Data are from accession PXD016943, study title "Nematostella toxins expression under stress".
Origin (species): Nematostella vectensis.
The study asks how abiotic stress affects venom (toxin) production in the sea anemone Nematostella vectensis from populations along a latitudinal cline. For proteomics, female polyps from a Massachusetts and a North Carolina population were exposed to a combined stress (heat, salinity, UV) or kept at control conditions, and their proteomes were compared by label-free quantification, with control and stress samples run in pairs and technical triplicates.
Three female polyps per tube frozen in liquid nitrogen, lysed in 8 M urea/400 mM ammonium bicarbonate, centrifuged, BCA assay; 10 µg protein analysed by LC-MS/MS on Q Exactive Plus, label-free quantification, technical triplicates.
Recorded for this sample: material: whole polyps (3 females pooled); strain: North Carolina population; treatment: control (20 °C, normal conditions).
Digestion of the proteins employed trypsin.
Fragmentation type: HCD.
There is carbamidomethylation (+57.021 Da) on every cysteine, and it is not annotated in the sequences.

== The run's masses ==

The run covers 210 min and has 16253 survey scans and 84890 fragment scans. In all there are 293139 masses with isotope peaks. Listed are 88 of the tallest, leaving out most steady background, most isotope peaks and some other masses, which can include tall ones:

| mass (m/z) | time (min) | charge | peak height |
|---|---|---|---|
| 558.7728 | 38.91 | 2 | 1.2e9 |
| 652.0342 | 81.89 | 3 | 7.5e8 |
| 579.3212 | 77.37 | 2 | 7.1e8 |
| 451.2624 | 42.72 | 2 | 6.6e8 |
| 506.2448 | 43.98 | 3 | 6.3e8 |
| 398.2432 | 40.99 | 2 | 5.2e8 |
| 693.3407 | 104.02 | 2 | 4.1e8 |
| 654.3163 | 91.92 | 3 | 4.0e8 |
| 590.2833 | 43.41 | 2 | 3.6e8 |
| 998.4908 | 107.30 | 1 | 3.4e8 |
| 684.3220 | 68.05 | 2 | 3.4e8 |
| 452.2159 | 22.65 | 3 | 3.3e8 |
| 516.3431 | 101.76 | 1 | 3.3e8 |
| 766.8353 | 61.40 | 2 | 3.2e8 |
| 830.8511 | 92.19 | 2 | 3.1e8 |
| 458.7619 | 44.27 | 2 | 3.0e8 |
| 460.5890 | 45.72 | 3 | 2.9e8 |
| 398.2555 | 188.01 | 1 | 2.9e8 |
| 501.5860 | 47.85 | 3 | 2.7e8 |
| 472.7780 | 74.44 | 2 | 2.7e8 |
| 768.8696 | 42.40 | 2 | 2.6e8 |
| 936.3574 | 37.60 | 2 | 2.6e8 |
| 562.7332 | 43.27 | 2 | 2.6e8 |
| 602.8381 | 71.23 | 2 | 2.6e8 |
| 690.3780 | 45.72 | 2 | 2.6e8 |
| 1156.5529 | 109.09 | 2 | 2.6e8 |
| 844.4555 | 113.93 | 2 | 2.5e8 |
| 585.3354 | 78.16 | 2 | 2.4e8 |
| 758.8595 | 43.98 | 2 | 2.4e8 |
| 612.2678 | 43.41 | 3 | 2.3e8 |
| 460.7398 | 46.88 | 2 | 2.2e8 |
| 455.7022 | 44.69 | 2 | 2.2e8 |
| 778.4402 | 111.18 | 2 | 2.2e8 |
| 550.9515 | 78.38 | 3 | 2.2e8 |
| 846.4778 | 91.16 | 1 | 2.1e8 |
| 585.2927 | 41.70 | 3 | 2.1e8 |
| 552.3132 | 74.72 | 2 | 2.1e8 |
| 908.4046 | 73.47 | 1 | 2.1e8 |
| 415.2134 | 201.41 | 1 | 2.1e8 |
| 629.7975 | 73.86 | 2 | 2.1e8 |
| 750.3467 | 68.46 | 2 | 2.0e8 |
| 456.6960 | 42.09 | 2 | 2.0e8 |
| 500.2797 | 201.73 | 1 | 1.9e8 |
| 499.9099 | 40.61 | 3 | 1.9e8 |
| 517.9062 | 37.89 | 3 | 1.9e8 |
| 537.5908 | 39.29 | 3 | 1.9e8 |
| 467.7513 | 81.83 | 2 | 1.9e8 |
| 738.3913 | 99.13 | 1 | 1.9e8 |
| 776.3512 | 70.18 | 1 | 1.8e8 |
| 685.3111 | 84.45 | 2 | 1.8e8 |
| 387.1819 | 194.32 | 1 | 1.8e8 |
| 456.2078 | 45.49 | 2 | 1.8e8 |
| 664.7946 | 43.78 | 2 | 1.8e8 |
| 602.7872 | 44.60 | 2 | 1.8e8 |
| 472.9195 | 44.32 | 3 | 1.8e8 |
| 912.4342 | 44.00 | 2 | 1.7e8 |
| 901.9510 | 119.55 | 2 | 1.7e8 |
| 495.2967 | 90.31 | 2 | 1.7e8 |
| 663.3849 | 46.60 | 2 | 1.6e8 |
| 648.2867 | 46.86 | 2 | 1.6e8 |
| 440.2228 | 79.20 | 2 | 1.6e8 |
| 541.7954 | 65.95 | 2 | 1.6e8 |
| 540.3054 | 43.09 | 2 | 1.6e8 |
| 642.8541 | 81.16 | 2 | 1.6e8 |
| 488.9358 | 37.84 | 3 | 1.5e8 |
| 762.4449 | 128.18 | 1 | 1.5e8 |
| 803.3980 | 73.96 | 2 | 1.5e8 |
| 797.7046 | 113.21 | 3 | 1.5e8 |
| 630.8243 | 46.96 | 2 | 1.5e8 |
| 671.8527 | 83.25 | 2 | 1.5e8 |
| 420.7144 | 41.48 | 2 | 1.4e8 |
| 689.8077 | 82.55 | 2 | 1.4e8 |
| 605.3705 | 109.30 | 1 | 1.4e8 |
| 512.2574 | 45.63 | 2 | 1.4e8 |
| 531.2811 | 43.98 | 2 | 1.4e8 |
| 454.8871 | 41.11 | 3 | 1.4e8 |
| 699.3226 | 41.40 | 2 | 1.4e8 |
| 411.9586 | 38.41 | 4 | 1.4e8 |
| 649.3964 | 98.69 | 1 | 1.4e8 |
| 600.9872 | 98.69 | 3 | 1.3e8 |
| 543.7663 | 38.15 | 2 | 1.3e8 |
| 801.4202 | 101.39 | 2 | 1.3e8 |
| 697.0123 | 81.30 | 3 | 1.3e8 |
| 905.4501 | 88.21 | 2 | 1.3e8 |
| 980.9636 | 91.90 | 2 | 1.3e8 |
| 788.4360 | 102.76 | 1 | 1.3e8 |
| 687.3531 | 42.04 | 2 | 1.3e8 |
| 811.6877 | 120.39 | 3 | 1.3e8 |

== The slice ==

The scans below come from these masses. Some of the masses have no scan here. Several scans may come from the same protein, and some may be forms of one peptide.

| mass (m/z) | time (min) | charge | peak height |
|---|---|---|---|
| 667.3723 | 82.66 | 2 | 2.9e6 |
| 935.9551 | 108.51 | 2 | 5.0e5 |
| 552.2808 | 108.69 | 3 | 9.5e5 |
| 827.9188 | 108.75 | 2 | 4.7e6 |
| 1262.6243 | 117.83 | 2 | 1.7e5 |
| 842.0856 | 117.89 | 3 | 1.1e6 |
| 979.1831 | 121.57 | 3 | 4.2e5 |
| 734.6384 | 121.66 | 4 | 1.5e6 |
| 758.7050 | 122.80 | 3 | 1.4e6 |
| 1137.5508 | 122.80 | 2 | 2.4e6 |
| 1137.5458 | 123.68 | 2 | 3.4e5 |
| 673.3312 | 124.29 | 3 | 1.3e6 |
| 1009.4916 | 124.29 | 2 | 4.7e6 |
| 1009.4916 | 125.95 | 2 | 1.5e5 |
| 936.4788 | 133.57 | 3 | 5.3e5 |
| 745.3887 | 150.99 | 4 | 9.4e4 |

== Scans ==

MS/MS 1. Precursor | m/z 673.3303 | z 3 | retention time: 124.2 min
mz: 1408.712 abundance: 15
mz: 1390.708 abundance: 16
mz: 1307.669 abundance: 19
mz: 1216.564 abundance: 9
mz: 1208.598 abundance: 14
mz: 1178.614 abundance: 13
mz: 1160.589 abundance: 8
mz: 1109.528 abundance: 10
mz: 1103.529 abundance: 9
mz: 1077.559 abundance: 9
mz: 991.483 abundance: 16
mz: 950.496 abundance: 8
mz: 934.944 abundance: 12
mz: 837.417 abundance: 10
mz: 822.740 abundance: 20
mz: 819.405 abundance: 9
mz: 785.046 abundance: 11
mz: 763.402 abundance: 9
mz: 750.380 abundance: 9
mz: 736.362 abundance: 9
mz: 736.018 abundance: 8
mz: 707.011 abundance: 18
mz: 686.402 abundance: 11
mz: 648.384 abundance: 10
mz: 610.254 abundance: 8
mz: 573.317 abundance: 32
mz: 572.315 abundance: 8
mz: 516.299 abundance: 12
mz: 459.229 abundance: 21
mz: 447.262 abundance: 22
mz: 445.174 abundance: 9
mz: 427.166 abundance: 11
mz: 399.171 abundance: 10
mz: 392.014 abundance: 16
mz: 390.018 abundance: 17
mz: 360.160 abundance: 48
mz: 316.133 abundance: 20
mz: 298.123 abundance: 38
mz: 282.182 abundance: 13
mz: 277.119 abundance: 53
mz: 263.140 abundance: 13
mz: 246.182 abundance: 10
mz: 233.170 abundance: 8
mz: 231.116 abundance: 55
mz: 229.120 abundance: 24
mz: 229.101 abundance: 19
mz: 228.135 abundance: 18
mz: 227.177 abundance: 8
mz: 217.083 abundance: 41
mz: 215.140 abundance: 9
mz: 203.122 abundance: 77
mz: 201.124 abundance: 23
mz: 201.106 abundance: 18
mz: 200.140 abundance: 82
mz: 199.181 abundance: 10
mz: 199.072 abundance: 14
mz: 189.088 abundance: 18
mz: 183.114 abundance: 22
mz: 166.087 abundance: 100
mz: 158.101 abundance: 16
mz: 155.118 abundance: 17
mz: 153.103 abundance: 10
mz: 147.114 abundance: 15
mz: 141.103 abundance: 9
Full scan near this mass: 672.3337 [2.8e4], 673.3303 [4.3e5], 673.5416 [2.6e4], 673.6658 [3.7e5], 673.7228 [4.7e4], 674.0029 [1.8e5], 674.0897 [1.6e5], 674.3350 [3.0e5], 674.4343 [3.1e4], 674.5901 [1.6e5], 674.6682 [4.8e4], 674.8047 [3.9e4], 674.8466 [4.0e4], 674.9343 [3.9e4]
Fragment annotation: 166.087 -> y1, 610.254 -> y5, 231.116 -> b2, 360.160 -> b3, 459.229 -> b4, 572.315 -> b5, 1109.528 -> b10, 1208.598 -> b11, 1307.669 -> b12, 1408.712 -> b13, 277.119 -> y2-18, 1390.708 -> b13-18, 203.122 -> a2, 298.123 -> internal PMS-18, 316.133 -> internal PMS, 445.174 -> internal PMSE
Candidate sequences:
#1 MVEVLAEEAHVVTPMSEF (confidence 99%)
From: Vitellogenin (NEMVEDRAFT_v1g205229, A7S177)

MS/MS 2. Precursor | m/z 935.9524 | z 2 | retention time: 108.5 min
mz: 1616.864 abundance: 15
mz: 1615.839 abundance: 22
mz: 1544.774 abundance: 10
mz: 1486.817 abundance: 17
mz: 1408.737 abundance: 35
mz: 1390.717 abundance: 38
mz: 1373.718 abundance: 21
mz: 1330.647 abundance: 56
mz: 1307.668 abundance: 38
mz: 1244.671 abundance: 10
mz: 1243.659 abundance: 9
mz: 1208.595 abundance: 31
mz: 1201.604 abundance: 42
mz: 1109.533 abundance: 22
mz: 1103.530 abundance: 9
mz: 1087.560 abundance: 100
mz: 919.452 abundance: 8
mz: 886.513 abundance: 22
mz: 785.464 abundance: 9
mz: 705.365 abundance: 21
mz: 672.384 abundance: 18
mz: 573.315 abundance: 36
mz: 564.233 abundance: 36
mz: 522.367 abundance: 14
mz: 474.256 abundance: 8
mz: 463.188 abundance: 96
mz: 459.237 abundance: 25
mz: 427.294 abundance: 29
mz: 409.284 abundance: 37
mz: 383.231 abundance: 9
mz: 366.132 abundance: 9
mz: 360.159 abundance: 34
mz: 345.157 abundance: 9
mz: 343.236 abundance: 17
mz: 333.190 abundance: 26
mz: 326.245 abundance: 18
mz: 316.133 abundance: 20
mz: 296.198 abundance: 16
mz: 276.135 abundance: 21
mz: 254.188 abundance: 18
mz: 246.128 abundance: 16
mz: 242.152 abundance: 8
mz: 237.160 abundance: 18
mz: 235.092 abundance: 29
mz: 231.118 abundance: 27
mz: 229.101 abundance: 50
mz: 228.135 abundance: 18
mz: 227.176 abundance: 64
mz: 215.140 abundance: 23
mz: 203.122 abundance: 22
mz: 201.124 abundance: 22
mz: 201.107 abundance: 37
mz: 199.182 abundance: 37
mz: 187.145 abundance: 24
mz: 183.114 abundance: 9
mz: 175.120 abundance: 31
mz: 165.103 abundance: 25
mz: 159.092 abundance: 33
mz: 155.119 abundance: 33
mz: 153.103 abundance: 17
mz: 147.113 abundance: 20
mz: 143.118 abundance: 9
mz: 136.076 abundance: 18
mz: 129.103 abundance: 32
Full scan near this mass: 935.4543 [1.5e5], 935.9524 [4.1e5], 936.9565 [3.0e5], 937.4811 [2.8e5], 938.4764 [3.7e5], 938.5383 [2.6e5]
Compared with scan 1, this peptide measures about 147.08 Da lighter. The peaks in common include that scan's b2, b3, b10, b11, b12 and b13.
Fragment annotation: 235.092 -> y2, 366.132 -> y3, 463.188 -> y4, 564.233 -> y5, 231.118 -> b2, 360.159 -> b3, 1109.533 -> b10, 1208.595 -> b11, 1307.668 -> b12, 1408.737 -> b13, 1390.717 -> b13-18, 203.122 -> a2, 316.133 -> internal PMS
Candidate sequences:
#1 MVEVLAEEAHVVTPMSE (confidence 99%)
From: Vitellogenin (NEMVEDRAFT_v1g205229, A7S177)

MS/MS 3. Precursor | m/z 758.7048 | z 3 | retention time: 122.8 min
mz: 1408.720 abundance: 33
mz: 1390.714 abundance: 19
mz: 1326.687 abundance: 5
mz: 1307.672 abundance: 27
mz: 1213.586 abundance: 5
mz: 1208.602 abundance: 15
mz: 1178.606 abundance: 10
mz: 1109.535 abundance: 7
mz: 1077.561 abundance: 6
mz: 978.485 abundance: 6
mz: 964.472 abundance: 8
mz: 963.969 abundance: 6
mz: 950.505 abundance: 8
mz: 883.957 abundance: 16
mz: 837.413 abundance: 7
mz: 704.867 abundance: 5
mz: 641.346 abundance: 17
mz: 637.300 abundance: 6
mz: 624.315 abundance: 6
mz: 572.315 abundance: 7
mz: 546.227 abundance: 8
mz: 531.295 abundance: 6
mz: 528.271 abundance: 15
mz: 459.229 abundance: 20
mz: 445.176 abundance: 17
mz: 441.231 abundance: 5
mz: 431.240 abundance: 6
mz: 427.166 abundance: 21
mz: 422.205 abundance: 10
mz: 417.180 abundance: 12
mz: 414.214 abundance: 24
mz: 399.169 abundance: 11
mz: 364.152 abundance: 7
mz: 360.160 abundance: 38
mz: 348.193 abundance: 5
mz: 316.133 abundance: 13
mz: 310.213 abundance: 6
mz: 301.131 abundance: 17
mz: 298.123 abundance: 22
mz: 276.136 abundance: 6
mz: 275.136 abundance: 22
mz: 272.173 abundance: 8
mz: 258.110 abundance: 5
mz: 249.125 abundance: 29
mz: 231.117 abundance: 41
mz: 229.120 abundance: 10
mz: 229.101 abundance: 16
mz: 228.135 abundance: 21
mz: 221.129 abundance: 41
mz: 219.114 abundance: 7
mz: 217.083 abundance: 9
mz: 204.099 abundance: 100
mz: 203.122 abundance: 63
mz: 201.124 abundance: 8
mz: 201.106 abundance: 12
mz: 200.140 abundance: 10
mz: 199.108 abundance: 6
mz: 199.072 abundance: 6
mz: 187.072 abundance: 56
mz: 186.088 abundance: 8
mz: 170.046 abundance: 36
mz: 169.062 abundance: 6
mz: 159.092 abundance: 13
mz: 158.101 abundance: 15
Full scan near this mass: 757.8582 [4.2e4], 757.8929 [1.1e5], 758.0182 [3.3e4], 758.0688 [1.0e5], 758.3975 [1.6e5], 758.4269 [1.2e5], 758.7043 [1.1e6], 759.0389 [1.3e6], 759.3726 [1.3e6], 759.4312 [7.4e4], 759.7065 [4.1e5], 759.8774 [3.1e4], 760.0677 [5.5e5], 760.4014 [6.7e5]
Against scan 1, the neutral mass is about 256.12 Da heavier. The peaks in common include that scan's b2, b3, b4, b5, b10, b11, b12 and b13. Shifted by that mass: that scan's y1 to 422.205 (y4 here).
Fragment annotation: 204.099 -> y2, 275.136 -> y3, 422.205 -> y4, 231.117 -> b2, 360.160 -> b3, 459.229 -> b4, 572.315 -> b5, 1109.535 -> b10, 1208.602 -> b11, 1307.672 -> b12, 1408.720 -> b13, 704.867 -> b13(2+), 186.088 -> y2-18, 187.072 -> y2-17, 258.110 -> y3-17, 1390.714 -> b13-18, 203.122 -> a2, 199.072 -> internal SE-18, 199.108 -> internal TP, 201.106 -> internal PM-28, 201.124 -> internal VT, 217.083 -> internal SE, 219.114 -> internal FA, 229.101 -> internal PM, 229.120 -> internal VE, 276.136 -> internal FAG, 298.123 -> internal PMS-18, 316.133 -> internal PMS, 364.152 -> internal SEF, 417.180 -> internal TPMS, 445.176 -> internal PMSE
Candidate sequences:
#1 MVEVLAEEAHVVTPMSEFAGQ (confidence 99%)
From: Vitellogenin (NEMVEDRAFT_v1g205229, A7S177)

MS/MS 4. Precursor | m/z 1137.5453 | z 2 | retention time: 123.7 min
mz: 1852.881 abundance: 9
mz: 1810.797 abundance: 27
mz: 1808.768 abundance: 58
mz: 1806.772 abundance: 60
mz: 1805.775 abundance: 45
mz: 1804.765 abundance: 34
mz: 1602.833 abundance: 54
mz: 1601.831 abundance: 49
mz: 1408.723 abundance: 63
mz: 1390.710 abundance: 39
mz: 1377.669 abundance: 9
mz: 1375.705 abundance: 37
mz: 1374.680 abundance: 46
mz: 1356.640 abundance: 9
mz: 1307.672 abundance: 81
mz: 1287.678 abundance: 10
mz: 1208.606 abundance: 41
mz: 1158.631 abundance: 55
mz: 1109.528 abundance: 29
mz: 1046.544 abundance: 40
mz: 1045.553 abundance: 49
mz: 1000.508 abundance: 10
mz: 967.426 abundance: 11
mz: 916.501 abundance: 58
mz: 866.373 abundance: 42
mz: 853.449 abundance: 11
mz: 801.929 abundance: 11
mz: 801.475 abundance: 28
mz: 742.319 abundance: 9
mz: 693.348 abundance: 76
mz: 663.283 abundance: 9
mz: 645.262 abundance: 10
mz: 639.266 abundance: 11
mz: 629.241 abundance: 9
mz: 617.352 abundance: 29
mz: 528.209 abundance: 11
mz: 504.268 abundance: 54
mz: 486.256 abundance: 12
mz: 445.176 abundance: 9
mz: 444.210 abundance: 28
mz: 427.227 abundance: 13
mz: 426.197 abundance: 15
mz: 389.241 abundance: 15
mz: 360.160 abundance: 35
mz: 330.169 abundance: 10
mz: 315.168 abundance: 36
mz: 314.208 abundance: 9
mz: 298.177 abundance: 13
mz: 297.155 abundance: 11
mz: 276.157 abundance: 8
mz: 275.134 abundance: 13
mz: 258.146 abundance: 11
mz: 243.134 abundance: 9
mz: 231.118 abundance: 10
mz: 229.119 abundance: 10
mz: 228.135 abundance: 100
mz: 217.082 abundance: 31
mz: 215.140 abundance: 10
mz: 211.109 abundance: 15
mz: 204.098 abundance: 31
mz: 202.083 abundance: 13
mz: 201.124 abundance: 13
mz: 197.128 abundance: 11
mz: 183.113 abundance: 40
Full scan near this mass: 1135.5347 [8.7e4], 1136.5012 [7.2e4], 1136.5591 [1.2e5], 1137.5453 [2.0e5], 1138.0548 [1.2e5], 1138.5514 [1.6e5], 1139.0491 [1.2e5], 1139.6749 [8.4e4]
Same neutral mass as scan 3, at another charge. Shared peaks include scan 3's b2, b3, b10, b11, b12, b13, y2 and y3.
Fragment annotation: 204.098 -> y2, 275.134 -> y3, 866.373 -> y8, 967.426 -> y9, 231.118 -> b2, 360.160 -> b3, 1109.528 -> b10, 1208.606 -> b11, 1307.672 -> b12, 1408.723 -> b13, 1852.881 -> b17, 1356.640 -> y13-17, 1390.710 -> b13-18, 298.177 -> internal VTP, 445.176 -> internal PMSE, 663.283 -> internal PMSEFA
Candidate sequences:
#1 MVEVLAEEAHVVTPMSEFAGQ (confidence 90%)
From: Vitellogenin (NEMVEDRAFT_v1g205229, A7S177)

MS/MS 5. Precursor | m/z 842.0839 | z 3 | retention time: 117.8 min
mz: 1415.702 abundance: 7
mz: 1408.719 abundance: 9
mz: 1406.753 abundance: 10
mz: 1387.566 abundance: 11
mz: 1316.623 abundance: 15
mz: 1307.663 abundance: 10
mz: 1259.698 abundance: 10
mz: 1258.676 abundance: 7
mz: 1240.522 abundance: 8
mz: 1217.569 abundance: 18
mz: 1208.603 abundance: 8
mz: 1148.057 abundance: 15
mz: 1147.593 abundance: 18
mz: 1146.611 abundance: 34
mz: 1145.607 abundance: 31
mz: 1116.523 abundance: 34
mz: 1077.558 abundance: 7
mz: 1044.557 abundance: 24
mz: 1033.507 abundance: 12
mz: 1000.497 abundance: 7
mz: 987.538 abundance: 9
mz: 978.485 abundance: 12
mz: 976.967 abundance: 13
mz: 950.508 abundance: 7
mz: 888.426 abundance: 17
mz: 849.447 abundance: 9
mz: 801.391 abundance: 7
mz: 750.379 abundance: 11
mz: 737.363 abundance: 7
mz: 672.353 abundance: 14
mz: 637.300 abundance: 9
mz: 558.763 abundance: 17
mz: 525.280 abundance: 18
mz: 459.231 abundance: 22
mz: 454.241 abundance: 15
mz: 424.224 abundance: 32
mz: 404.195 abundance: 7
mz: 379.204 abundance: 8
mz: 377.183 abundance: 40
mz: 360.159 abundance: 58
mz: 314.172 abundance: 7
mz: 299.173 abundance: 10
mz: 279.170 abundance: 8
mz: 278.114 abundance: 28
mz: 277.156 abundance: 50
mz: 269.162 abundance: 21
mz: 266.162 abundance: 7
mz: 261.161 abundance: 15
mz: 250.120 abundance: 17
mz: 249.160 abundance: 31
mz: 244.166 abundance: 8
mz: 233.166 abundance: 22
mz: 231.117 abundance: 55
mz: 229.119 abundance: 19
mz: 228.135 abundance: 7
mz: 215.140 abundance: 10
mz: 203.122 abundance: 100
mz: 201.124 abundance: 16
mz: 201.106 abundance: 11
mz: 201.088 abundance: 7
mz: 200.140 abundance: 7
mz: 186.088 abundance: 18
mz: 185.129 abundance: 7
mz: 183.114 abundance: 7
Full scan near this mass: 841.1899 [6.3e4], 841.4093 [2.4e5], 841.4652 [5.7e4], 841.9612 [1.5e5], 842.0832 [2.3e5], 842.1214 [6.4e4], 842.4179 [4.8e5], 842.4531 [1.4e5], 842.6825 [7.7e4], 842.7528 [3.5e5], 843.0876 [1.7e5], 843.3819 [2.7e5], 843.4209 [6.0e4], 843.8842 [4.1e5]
Against scan 3, this peptide measures about 250.14 Da heavier. Recurring here: that scan's b2, b3, b4, b11, b12 and b13. Moved by the same mass: that scan's y2 to 454.241 (y4 here), y3 to 525.280 (y5 here), y4 to 672.353 (y6 here).
Fragment annotation: 269.162 -> y2, 454.241 -> y4, 525.280 -> y5, 672.353 -> y6, 801.391 -> y7, 888.426 -> y8, 1116.523 -> y10, 558.763 -> y10(2+), 1217.569 -> y11, 1316.623 -> y12, 1415.702 -> y13, 976.967 -> y18(2+), 1033.507 -> y19(2+), 231.117 -> b2, 360.159 -> b3, 459.231 -> b4, 1208.603 -> b11, 1307.663 -> b12, 1408.719 -> b13, 203.122 -> a2, 183.114 -> internal VT-18, 185.129 -> internal LA, 186.088 -> internal GQ, 201.088 -> internal AE, 201.124 -> internal VT, 229.119 -> internal VE, 299.173 -> internal GQI, 314.172 -> internal LAE, 404.195 -> internal FAGQ
Candidate sequences:
#1 MVEVLAEEAHVVTPMSEFAGQIH (confidence 99%)
From: Vitellogenin (NEMVEDRAFT_v1g205229, A7S177)

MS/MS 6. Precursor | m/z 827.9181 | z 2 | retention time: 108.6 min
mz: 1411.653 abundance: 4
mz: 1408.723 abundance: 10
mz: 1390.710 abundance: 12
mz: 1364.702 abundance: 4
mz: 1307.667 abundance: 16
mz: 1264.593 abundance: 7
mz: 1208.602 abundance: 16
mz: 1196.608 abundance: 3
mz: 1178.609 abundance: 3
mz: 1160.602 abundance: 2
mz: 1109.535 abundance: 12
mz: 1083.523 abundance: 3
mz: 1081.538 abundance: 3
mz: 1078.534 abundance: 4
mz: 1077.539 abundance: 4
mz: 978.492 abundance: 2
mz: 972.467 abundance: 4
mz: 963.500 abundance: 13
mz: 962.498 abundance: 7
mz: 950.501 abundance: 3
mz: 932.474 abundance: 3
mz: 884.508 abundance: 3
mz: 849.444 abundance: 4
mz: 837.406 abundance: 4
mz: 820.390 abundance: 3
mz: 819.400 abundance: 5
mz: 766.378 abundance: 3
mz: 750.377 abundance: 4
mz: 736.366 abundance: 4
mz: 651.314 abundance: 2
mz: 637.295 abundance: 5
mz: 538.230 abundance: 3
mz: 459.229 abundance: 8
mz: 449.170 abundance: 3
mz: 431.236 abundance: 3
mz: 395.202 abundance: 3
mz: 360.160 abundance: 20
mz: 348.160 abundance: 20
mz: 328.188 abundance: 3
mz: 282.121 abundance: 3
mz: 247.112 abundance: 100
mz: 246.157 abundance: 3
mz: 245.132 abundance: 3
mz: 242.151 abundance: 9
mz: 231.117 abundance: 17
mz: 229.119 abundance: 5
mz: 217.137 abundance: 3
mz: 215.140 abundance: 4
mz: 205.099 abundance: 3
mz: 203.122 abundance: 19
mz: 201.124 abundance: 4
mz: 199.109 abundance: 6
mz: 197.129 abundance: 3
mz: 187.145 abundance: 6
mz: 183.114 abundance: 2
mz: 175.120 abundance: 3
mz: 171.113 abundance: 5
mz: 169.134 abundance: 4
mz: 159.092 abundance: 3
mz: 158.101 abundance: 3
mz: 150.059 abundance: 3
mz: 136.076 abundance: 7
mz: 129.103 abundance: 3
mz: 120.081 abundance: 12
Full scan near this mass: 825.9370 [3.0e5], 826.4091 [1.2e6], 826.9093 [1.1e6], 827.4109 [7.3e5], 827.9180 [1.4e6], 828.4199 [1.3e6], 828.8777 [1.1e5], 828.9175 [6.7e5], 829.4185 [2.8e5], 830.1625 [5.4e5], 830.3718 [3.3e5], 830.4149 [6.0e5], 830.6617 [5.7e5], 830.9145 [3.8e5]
Relative to scan 2, the neutral mass is about 216.07 Da lighter. Recurring here: scan 2's b2, b3, b10, b11, b12 and b13. Shifted by that mass: that scan's y3 to 150.059 (y1 here), y4 to 247.112 (y2 here), y5 to 348.160 (y3 here).
Fragment annotation: 150.059 -> y1, 247.112 -> y2, 348.160 -> y3, 1083.523 -> y10, 1196.608 -> y11, 231.117 -> b2, 360.160 -> b3, 459.229 -> b4, 972.467 -> b9, 1109.535 -> b10, 1208.602 -> b11, 1307.667 -> b12, 1408.723 -> b13, 1390.710 -> b13-18, 203.122 -> a2, 431.236 -> a4, 1081.538 -> a10, 819.400 -> parent-17(2+), 171.113 -> internal TP-28, 183.114 -> internal VT-18, 199.109 -> internal TP, 201.124 -> internal VT, 229.119 -> internal VE, 328.188 -> internal VEV
Candidate sequences:
#1 MVEVLAEEAHVVTPM (confidence 99%)
From: Vitellogenin (NEMVEDRAFT_v1g205229, A7S177)

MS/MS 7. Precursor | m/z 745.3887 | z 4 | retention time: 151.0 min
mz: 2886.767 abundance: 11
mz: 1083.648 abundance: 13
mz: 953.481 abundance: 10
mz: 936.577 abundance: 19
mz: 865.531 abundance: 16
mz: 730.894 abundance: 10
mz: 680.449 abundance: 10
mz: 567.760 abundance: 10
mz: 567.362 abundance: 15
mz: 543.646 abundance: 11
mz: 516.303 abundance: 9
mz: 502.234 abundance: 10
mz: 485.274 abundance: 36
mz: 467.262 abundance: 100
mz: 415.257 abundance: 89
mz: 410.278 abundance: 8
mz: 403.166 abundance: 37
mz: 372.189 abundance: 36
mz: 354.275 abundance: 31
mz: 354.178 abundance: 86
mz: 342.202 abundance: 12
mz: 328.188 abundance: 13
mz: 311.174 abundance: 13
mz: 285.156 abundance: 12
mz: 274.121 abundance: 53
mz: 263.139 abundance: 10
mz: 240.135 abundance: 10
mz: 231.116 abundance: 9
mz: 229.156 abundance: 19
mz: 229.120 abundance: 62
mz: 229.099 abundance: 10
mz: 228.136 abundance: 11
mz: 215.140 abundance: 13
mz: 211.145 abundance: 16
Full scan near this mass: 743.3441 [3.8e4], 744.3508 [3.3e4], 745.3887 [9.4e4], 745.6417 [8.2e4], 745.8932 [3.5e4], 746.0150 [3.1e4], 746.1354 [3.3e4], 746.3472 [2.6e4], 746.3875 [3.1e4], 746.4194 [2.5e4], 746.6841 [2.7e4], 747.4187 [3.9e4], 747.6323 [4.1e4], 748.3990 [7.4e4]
Fragment annotation: 567.362 -> y5, 680.449 -> y6, 865.531 -> y8, 936.577 -> y9, 1083.648 -> y10, 274.121 -> b2, 403.166 -> b3, 502.234 -> b4, 229.156 -> y2-17, 567.760 -> b10-18(2+), 328.188 -> internal VEV, 342.202 -> internal EVL
Candidate sequences:
#1 [Carbamyl]-MVEVLAEEAHVVTPMSEFAGQIHAIVK (confidence 35%)
#2 something else (confidence 65%)
From: Vitellogenin (NEMVEDRAFT_v1g205229, A7S177), if the peptide is right

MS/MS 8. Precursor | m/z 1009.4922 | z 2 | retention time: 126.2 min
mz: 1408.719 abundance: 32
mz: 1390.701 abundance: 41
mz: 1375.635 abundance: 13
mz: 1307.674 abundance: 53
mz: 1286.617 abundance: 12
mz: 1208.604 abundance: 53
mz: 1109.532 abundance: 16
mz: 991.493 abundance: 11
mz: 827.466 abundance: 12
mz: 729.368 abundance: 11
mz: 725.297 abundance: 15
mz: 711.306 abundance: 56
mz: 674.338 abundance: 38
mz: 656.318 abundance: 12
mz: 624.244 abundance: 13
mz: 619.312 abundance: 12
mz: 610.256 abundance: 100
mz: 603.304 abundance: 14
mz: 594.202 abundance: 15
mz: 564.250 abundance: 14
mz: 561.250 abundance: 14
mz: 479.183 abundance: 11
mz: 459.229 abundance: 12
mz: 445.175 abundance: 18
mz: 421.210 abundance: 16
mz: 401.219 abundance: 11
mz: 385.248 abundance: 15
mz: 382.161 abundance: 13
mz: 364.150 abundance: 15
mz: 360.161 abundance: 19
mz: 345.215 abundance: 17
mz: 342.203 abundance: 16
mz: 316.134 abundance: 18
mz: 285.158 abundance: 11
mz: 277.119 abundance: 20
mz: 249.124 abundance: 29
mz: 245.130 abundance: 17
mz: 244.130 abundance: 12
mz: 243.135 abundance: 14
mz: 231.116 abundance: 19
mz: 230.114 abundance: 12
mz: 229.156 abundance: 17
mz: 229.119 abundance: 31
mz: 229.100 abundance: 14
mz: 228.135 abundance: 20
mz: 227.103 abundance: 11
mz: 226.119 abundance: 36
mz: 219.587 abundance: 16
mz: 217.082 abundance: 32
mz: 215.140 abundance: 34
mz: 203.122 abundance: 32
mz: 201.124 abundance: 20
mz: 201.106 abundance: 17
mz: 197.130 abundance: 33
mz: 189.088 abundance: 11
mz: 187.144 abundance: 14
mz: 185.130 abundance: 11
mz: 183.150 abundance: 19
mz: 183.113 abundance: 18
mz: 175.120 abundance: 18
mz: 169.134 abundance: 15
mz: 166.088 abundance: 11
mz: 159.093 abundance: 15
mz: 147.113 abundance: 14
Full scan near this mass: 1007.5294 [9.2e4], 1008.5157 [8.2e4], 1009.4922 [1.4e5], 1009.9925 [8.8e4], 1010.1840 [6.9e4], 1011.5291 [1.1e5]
The same neutral mass as scan 1, at another charge, but 2 min later. Recurring here: scan 1's b3, b4, b10, b11, b12, b13, y1 and y5.
Fragment annotation: 166.088 -> y1, 382.161 -> y3, 610.256 -> y5, 711.306 -> y6, 1375.635 -> y12, 231.116 -> b2, 360.161 -> b3, 459.229 -> b4, 1109.532 -> b10, 1208.604 -> b11, 1307.674 -> b12, 1408.719 -> b13, 277.119 -> y2-18, 364.150 -> y3-18, 1390.701 -> b13-18, 203.122 -> a2, 316.134 -> internal PMS, 342.203 -> internal EVL, 445.175 -> internal PMSE
Candidate sequences:
#1 MVEVLAEEAHVVTPMSEF (confidence 99%)
From: Vitellogenin (NEMVEDRAFT_v1g205229, A7S177)

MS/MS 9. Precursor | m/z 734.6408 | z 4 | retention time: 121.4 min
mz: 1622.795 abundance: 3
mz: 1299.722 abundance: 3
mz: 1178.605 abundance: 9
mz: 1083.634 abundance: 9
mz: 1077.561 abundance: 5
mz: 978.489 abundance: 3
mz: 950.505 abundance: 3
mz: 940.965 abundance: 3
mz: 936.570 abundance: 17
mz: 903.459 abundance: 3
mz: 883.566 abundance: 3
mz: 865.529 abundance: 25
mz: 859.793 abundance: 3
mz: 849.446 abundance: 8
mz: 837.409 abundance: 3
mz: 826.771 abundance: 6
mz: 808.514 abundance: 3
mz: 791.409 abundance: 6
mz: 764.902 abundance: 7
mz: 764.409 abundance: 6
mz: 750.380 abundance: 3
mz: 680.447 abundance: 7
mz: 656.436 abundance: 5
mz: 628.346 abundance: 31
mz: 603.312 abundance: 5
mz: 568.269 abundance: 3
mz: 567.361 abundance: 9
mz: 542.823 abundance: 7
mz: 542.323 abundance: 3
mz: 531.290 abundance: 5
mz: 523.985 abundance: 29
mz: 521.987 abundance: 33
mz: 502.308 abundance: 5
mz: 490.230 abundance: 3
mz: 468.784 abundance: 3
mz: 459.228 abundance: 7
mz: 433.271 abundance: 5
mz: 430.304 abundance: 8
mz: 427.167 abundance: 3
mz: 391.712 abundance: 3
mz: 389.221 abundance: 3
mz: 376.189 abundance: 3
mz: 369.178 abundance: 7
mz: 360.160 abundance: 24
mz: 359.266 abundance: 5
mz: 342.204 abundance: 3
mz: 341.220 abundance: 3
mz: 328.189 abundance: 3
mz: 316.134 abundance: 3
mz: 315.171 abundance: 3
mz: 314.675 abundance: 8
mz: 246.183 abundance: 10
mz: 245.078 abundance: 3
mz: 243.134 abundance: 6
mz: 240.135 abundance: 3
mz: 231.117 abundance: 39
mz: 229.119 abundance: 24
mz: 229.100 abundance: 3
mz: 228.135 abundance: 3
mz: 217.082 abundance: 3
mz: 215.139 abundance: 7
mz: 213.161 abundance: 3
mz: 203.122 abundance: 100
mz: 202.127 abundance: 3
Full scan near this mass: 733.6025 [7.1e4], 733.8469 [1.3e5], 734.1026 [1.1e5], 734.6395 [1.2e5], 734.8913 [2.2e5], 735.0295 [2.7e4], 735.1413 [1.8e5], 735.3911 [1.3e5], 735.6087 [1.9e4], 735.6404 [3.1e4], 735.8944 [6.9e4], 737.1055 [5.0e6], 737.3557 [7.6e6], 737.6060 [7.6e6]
Relative to scan 5, this peptide measures about 411.30 Da heavier. Recurring here: scan 5's b2, b3 and b4. Shifted by that mass, divided by the ion's charge: scan 5's y4 to 865.529 (y8 here), y5 to 936.570 (y9 here), y6 to 1083.634 (y10 here), y8 to 1299.722 (y12 here), y10(2+) to 764.409 (y14(2+) here).
Fragment annotation: 246.183 -> y2, 359.266 -> y3, 430.304 -> y4, 567.361 -> y5, 680.447 -> y6, 808.514 -> y7, 865.529 -> y8, 433.271 -> y8(2+), 936.570 -> y9, 468.784 -> y9(2+), 1083.634 -> y10, 542.323 -> y10(2+), 1299.722 -> y12, 764.409 -> y14(2+), 231.117 -> b2, 360.160 -> b3, 459.228 -> b4, 203.122 -> a2, 213.161 -> internal VL, 217.082 -> internal SE, 229.100 -> internal PM, 229.119 -> internal VE, 316.134 -> internal PMS, 328.189 -> internal VEV, 342.204 -> internal EVL
Candidate sequences:
#1 MVEVLAEEAHVVTPMSEFAGQIHAIVK (confidence 99%)
From: Vitellogenin (NEMVEDRAFT_v1g205229, A7S177)

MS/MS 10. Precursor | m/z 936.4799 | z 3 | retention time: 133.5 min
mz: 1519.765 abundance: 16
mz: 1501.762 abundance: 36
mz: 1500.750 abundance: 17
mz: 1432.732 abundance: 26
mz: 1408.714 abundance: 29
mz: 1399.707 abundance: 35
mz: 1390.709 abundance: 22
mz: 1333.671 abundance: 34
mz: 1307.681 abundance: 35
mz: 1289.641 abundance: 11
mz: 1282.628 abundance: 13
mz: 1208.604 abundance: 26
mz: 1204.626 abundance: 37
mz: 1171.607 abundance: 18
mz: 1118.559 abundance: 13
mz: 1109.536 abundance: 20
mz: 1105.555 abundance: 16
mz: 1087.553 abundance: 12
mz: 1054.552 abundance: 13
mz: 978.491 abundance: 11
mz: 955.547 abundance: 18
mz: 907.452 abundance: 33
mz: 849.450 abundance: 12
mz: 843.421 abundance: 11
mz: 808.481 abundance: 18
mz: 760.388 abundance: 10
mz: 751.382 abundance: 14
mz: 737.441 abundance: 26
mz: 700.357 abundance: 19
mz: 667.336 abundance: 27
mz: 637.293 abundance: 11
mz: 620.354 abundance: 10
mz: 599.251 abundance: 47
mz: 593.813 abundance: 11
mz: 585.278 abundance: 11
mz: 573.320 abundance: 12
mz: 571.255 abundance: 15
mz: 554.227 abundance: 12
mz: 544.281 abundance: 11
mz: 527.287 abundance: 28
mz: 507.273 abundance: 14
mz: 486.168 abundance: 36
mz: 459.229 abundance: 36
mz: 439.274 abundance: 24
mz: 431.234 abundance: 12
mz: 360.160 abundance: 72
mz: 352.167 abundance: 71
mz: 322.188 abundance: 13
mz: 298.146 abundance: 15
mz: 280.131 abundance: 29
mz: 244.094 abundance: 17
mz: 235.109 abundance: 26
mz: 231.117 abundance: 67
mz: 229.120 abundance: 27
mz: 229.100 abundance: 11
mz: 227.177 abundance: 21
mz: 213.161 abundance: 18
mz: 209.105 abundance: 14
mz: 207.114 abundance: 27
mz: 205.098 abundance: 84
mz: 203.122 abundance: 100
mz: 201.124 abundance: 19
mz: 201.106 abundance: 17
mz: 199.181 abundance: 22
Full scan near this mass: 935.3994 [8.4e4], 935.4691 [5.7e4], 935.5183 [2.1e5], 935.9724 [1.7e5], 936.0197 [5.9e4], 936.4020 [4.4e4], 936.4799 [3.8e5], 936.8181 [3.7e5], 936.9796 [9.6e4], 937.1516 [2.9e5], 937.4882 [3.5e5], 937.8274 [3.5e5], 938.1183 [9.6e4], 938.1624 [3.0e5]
Relative to scan 9, this peptide measures about 128.12 Da lighter. Recurring here: that scan's b2, b3 and b4. Shifted by that mass, divided by the ion's charge: that scan's y12 to 1171.607 (y11 here), y14(2+) to 700.357 (y13(2+) here).
Fragment annotation: 439.274 -> y4, 737.441 -> y7, 808.481 -> y8, 955.547 -> y9, 1171.607 -> y11, 1399.707 -> y13, 700.357 -> y13(2+), 1500.750 -> y14, 1118.559 -> y21(2+), 231.117 -> b2, 360.160 -> b3, 459.229 -> b4, 1109.536 -> b10, 1208.604 -> b11, 1307.681 -> b12, 1408.714 -> b13, 213.161 -> y2-18, 1289.641 -> b12-18, 1390.709 -> b13-18, 203.122 -> a2, 431.234 -> a4, 322.188 -> internal IHA
Candidate sequences:
#1 MVEVLAEEAHVVTPMSEFAGQIHAIV (confidence 99%)
From: Vitellogenin (NEMVEDRAFT_v1g205229, A7S177)

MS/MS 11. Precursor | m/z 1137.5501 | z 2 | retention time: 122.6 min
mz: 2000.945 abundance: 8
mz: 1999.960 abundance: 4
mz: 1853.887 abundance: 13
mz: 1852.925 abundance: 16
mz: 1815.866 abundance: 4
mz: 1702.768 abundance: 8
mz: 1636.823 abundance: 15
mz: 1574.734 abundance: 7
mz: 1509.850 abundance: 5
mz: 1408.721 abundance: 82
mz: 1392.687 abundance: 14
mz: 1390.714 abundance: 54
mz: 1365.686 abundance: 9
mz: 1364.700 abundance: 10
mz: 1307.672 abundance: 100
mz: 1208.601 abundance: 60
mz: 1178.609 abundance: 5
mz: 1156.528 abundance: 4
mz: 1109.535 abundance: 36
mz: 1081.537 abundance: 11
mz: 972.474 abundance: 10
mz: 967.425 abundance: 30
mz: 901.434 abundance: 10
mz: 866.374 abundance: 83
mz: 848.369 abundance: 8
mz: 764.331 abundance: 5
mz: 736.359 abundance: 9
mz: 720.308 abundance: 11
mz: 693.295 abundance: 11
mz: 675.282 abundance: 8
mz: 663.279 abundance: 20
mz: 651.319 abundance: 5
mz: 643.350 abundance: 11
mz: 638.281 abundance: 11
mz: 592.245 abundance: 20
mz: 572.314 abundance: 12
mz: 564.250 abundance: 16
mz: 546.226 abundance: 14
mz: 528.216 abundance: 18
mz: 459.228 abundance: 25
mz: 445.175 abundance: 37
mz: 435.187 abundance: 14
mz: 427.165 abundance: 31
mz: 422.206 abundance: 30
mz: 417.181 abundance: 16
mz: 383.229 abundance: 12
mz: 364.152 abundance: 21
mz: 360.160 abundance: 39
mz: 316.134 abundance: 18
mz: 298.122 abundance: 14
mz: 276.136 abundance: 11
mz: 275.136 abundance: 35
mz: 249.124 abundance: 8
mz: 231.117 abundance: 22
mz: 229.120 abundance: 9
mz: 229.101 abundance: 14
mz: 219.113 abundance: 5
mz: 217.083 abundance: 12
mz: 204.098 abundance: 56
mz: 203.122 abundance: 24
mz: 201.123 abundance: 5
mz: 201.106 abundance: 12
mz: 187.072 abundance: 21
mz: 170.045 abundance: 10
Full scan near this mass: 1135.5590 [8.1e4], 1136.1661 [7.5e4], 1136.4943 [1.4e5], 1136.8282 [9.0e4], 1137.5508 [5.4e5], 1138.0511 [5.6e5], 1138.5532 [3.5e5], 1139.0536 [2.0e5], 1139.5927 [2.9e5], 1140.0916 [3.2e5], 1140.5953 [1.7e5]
Same neutral mass as scan 3, at another charge and at about the same time. Recurring here: that scan's b5, b10, b11, b12, b13, y2, y3 and y4.
Fragment annotation: 204.098 -> y2, 275.136 -> y3, 422.206 -> y4, 638.281 -> y6, 866.374 -> y8, 967.425 -> y9, 1702.768 -> y16, 1815.866 -> y17, 231.117 -> b2, 360.160 -> b3, 459.228 -> b4, 572.314 -> b5, 643.350 -> b6, 901.434 -> b8, 972.474 -> b9, 1109.535 -> b10, 1208.601 -> b11, 1307.672 -> b12, 1408.721 -> b13, 1636.823 -> b15, 1999.960 -> b18, 187.072 -> y2-17, 848.369 -> y8-18, 1390.714 -> b13-18, 203.122 -> a2, 1081.537 -> a10, 201.106 -> internal PM-28, 201.123 -> internal VT, 217.083 -> internal SE, 219.113 -> internal FA, 229.101 -> internal PM, 229.120 -> internal VE, 276.136 -> internal FAG, 298.122 -> internal PMS-18, 316.134 -> internal PMS, 364.152 -> internal SEF, 417.181 -> internal TPMS, 435.187 -> internal SEFA, 445.175 -> internal PMSE, 592.245 -> internal PMSEF, 663.279 -> internal PMSEFA
Candidate sequences:
#1 MVEVLAEEAHVVTPMSEFAGQ (confidence 99%)
From: Vitellogenin (NEMVEDRAFT_v1g205229, A7S177)

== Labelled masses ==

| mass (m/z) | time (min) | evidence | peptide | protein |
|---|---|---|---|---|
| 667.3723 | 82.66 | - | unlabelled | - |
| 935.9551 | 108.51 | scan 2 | MVEVLAEEAHVVTPMSE | Vitellogenin (A7S177) |
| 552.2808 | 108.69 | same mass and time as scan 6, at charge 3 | MVEVLAEEAHVVTPM | Vitellogenin (A7S177) |
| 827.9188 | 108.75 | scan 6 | MVEVLAEEAHVVTPM | Vitellogenin (A7S177) |
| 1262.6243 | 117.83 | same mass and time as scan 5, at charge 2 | MVEVLAEEAHVVTPMSEFAGQIH | Vitellogenin (A7S177) |
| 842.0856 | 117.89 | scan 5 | MVEVLAEEAHVVTPMSEFAGQIH | Vitellogenin (A7S177) |
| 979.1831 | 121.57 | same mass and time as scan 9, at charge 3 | MVEVLAEEAHVVTPMSEFAGQIHAIVK | Vitellogenin (A7S177) |
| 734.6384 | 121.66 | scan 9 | MVEVLAEEAHVVTPMSEFAGQIHAIVK | Vitellogenin (A7S177) |
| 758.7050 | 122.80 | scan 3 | MVEVLAEEAHVVTPMSEFAGQ | Vitellogenin (A7S177) |
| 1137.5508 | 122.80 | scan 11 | MVEVLAEEAHVVTPMSEFAGQ | Vitellogenin (A7S177) |
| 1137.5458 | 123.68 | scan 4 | MVEVLAEEAHVVTPMSEFAGQ | Vitellogenin (A7S177) |
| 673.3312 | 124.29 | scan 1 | MVEVLAEEAHVVTPMSEF | Vitellogenin (A7S177) |
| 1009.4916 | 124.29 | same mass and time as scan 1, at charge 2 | MVEVLAEEAHVVTPMSEF | Vitellogenin (A7S177) |
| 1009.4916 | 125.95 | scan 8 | MVEVLAEEAHVVTPMSEF | Vitellogenin (A7S177) |
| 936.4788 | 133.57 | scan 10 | MVEVLAEEAHVVTPMSEFAGQIHAIV | Vitellogenin (A7S177) |
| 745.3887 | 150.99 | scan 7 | [Carbamyl]-MVEVLAEEAHVVTPMSEFAGQIHAIVK (only a guess) | Vitellogenin (A7S177), if the peptide is right |

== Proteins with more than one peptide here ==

- Scans 1, 2, 3, 4, 5, 6, 8, 9, 10 and 11: 7 peptides of Vitellogenin (NEMVEDRAFT_v1g205229, A7S177). These scans cover residues 308-334 of its 1488 residues. Scan 7 may belong here too.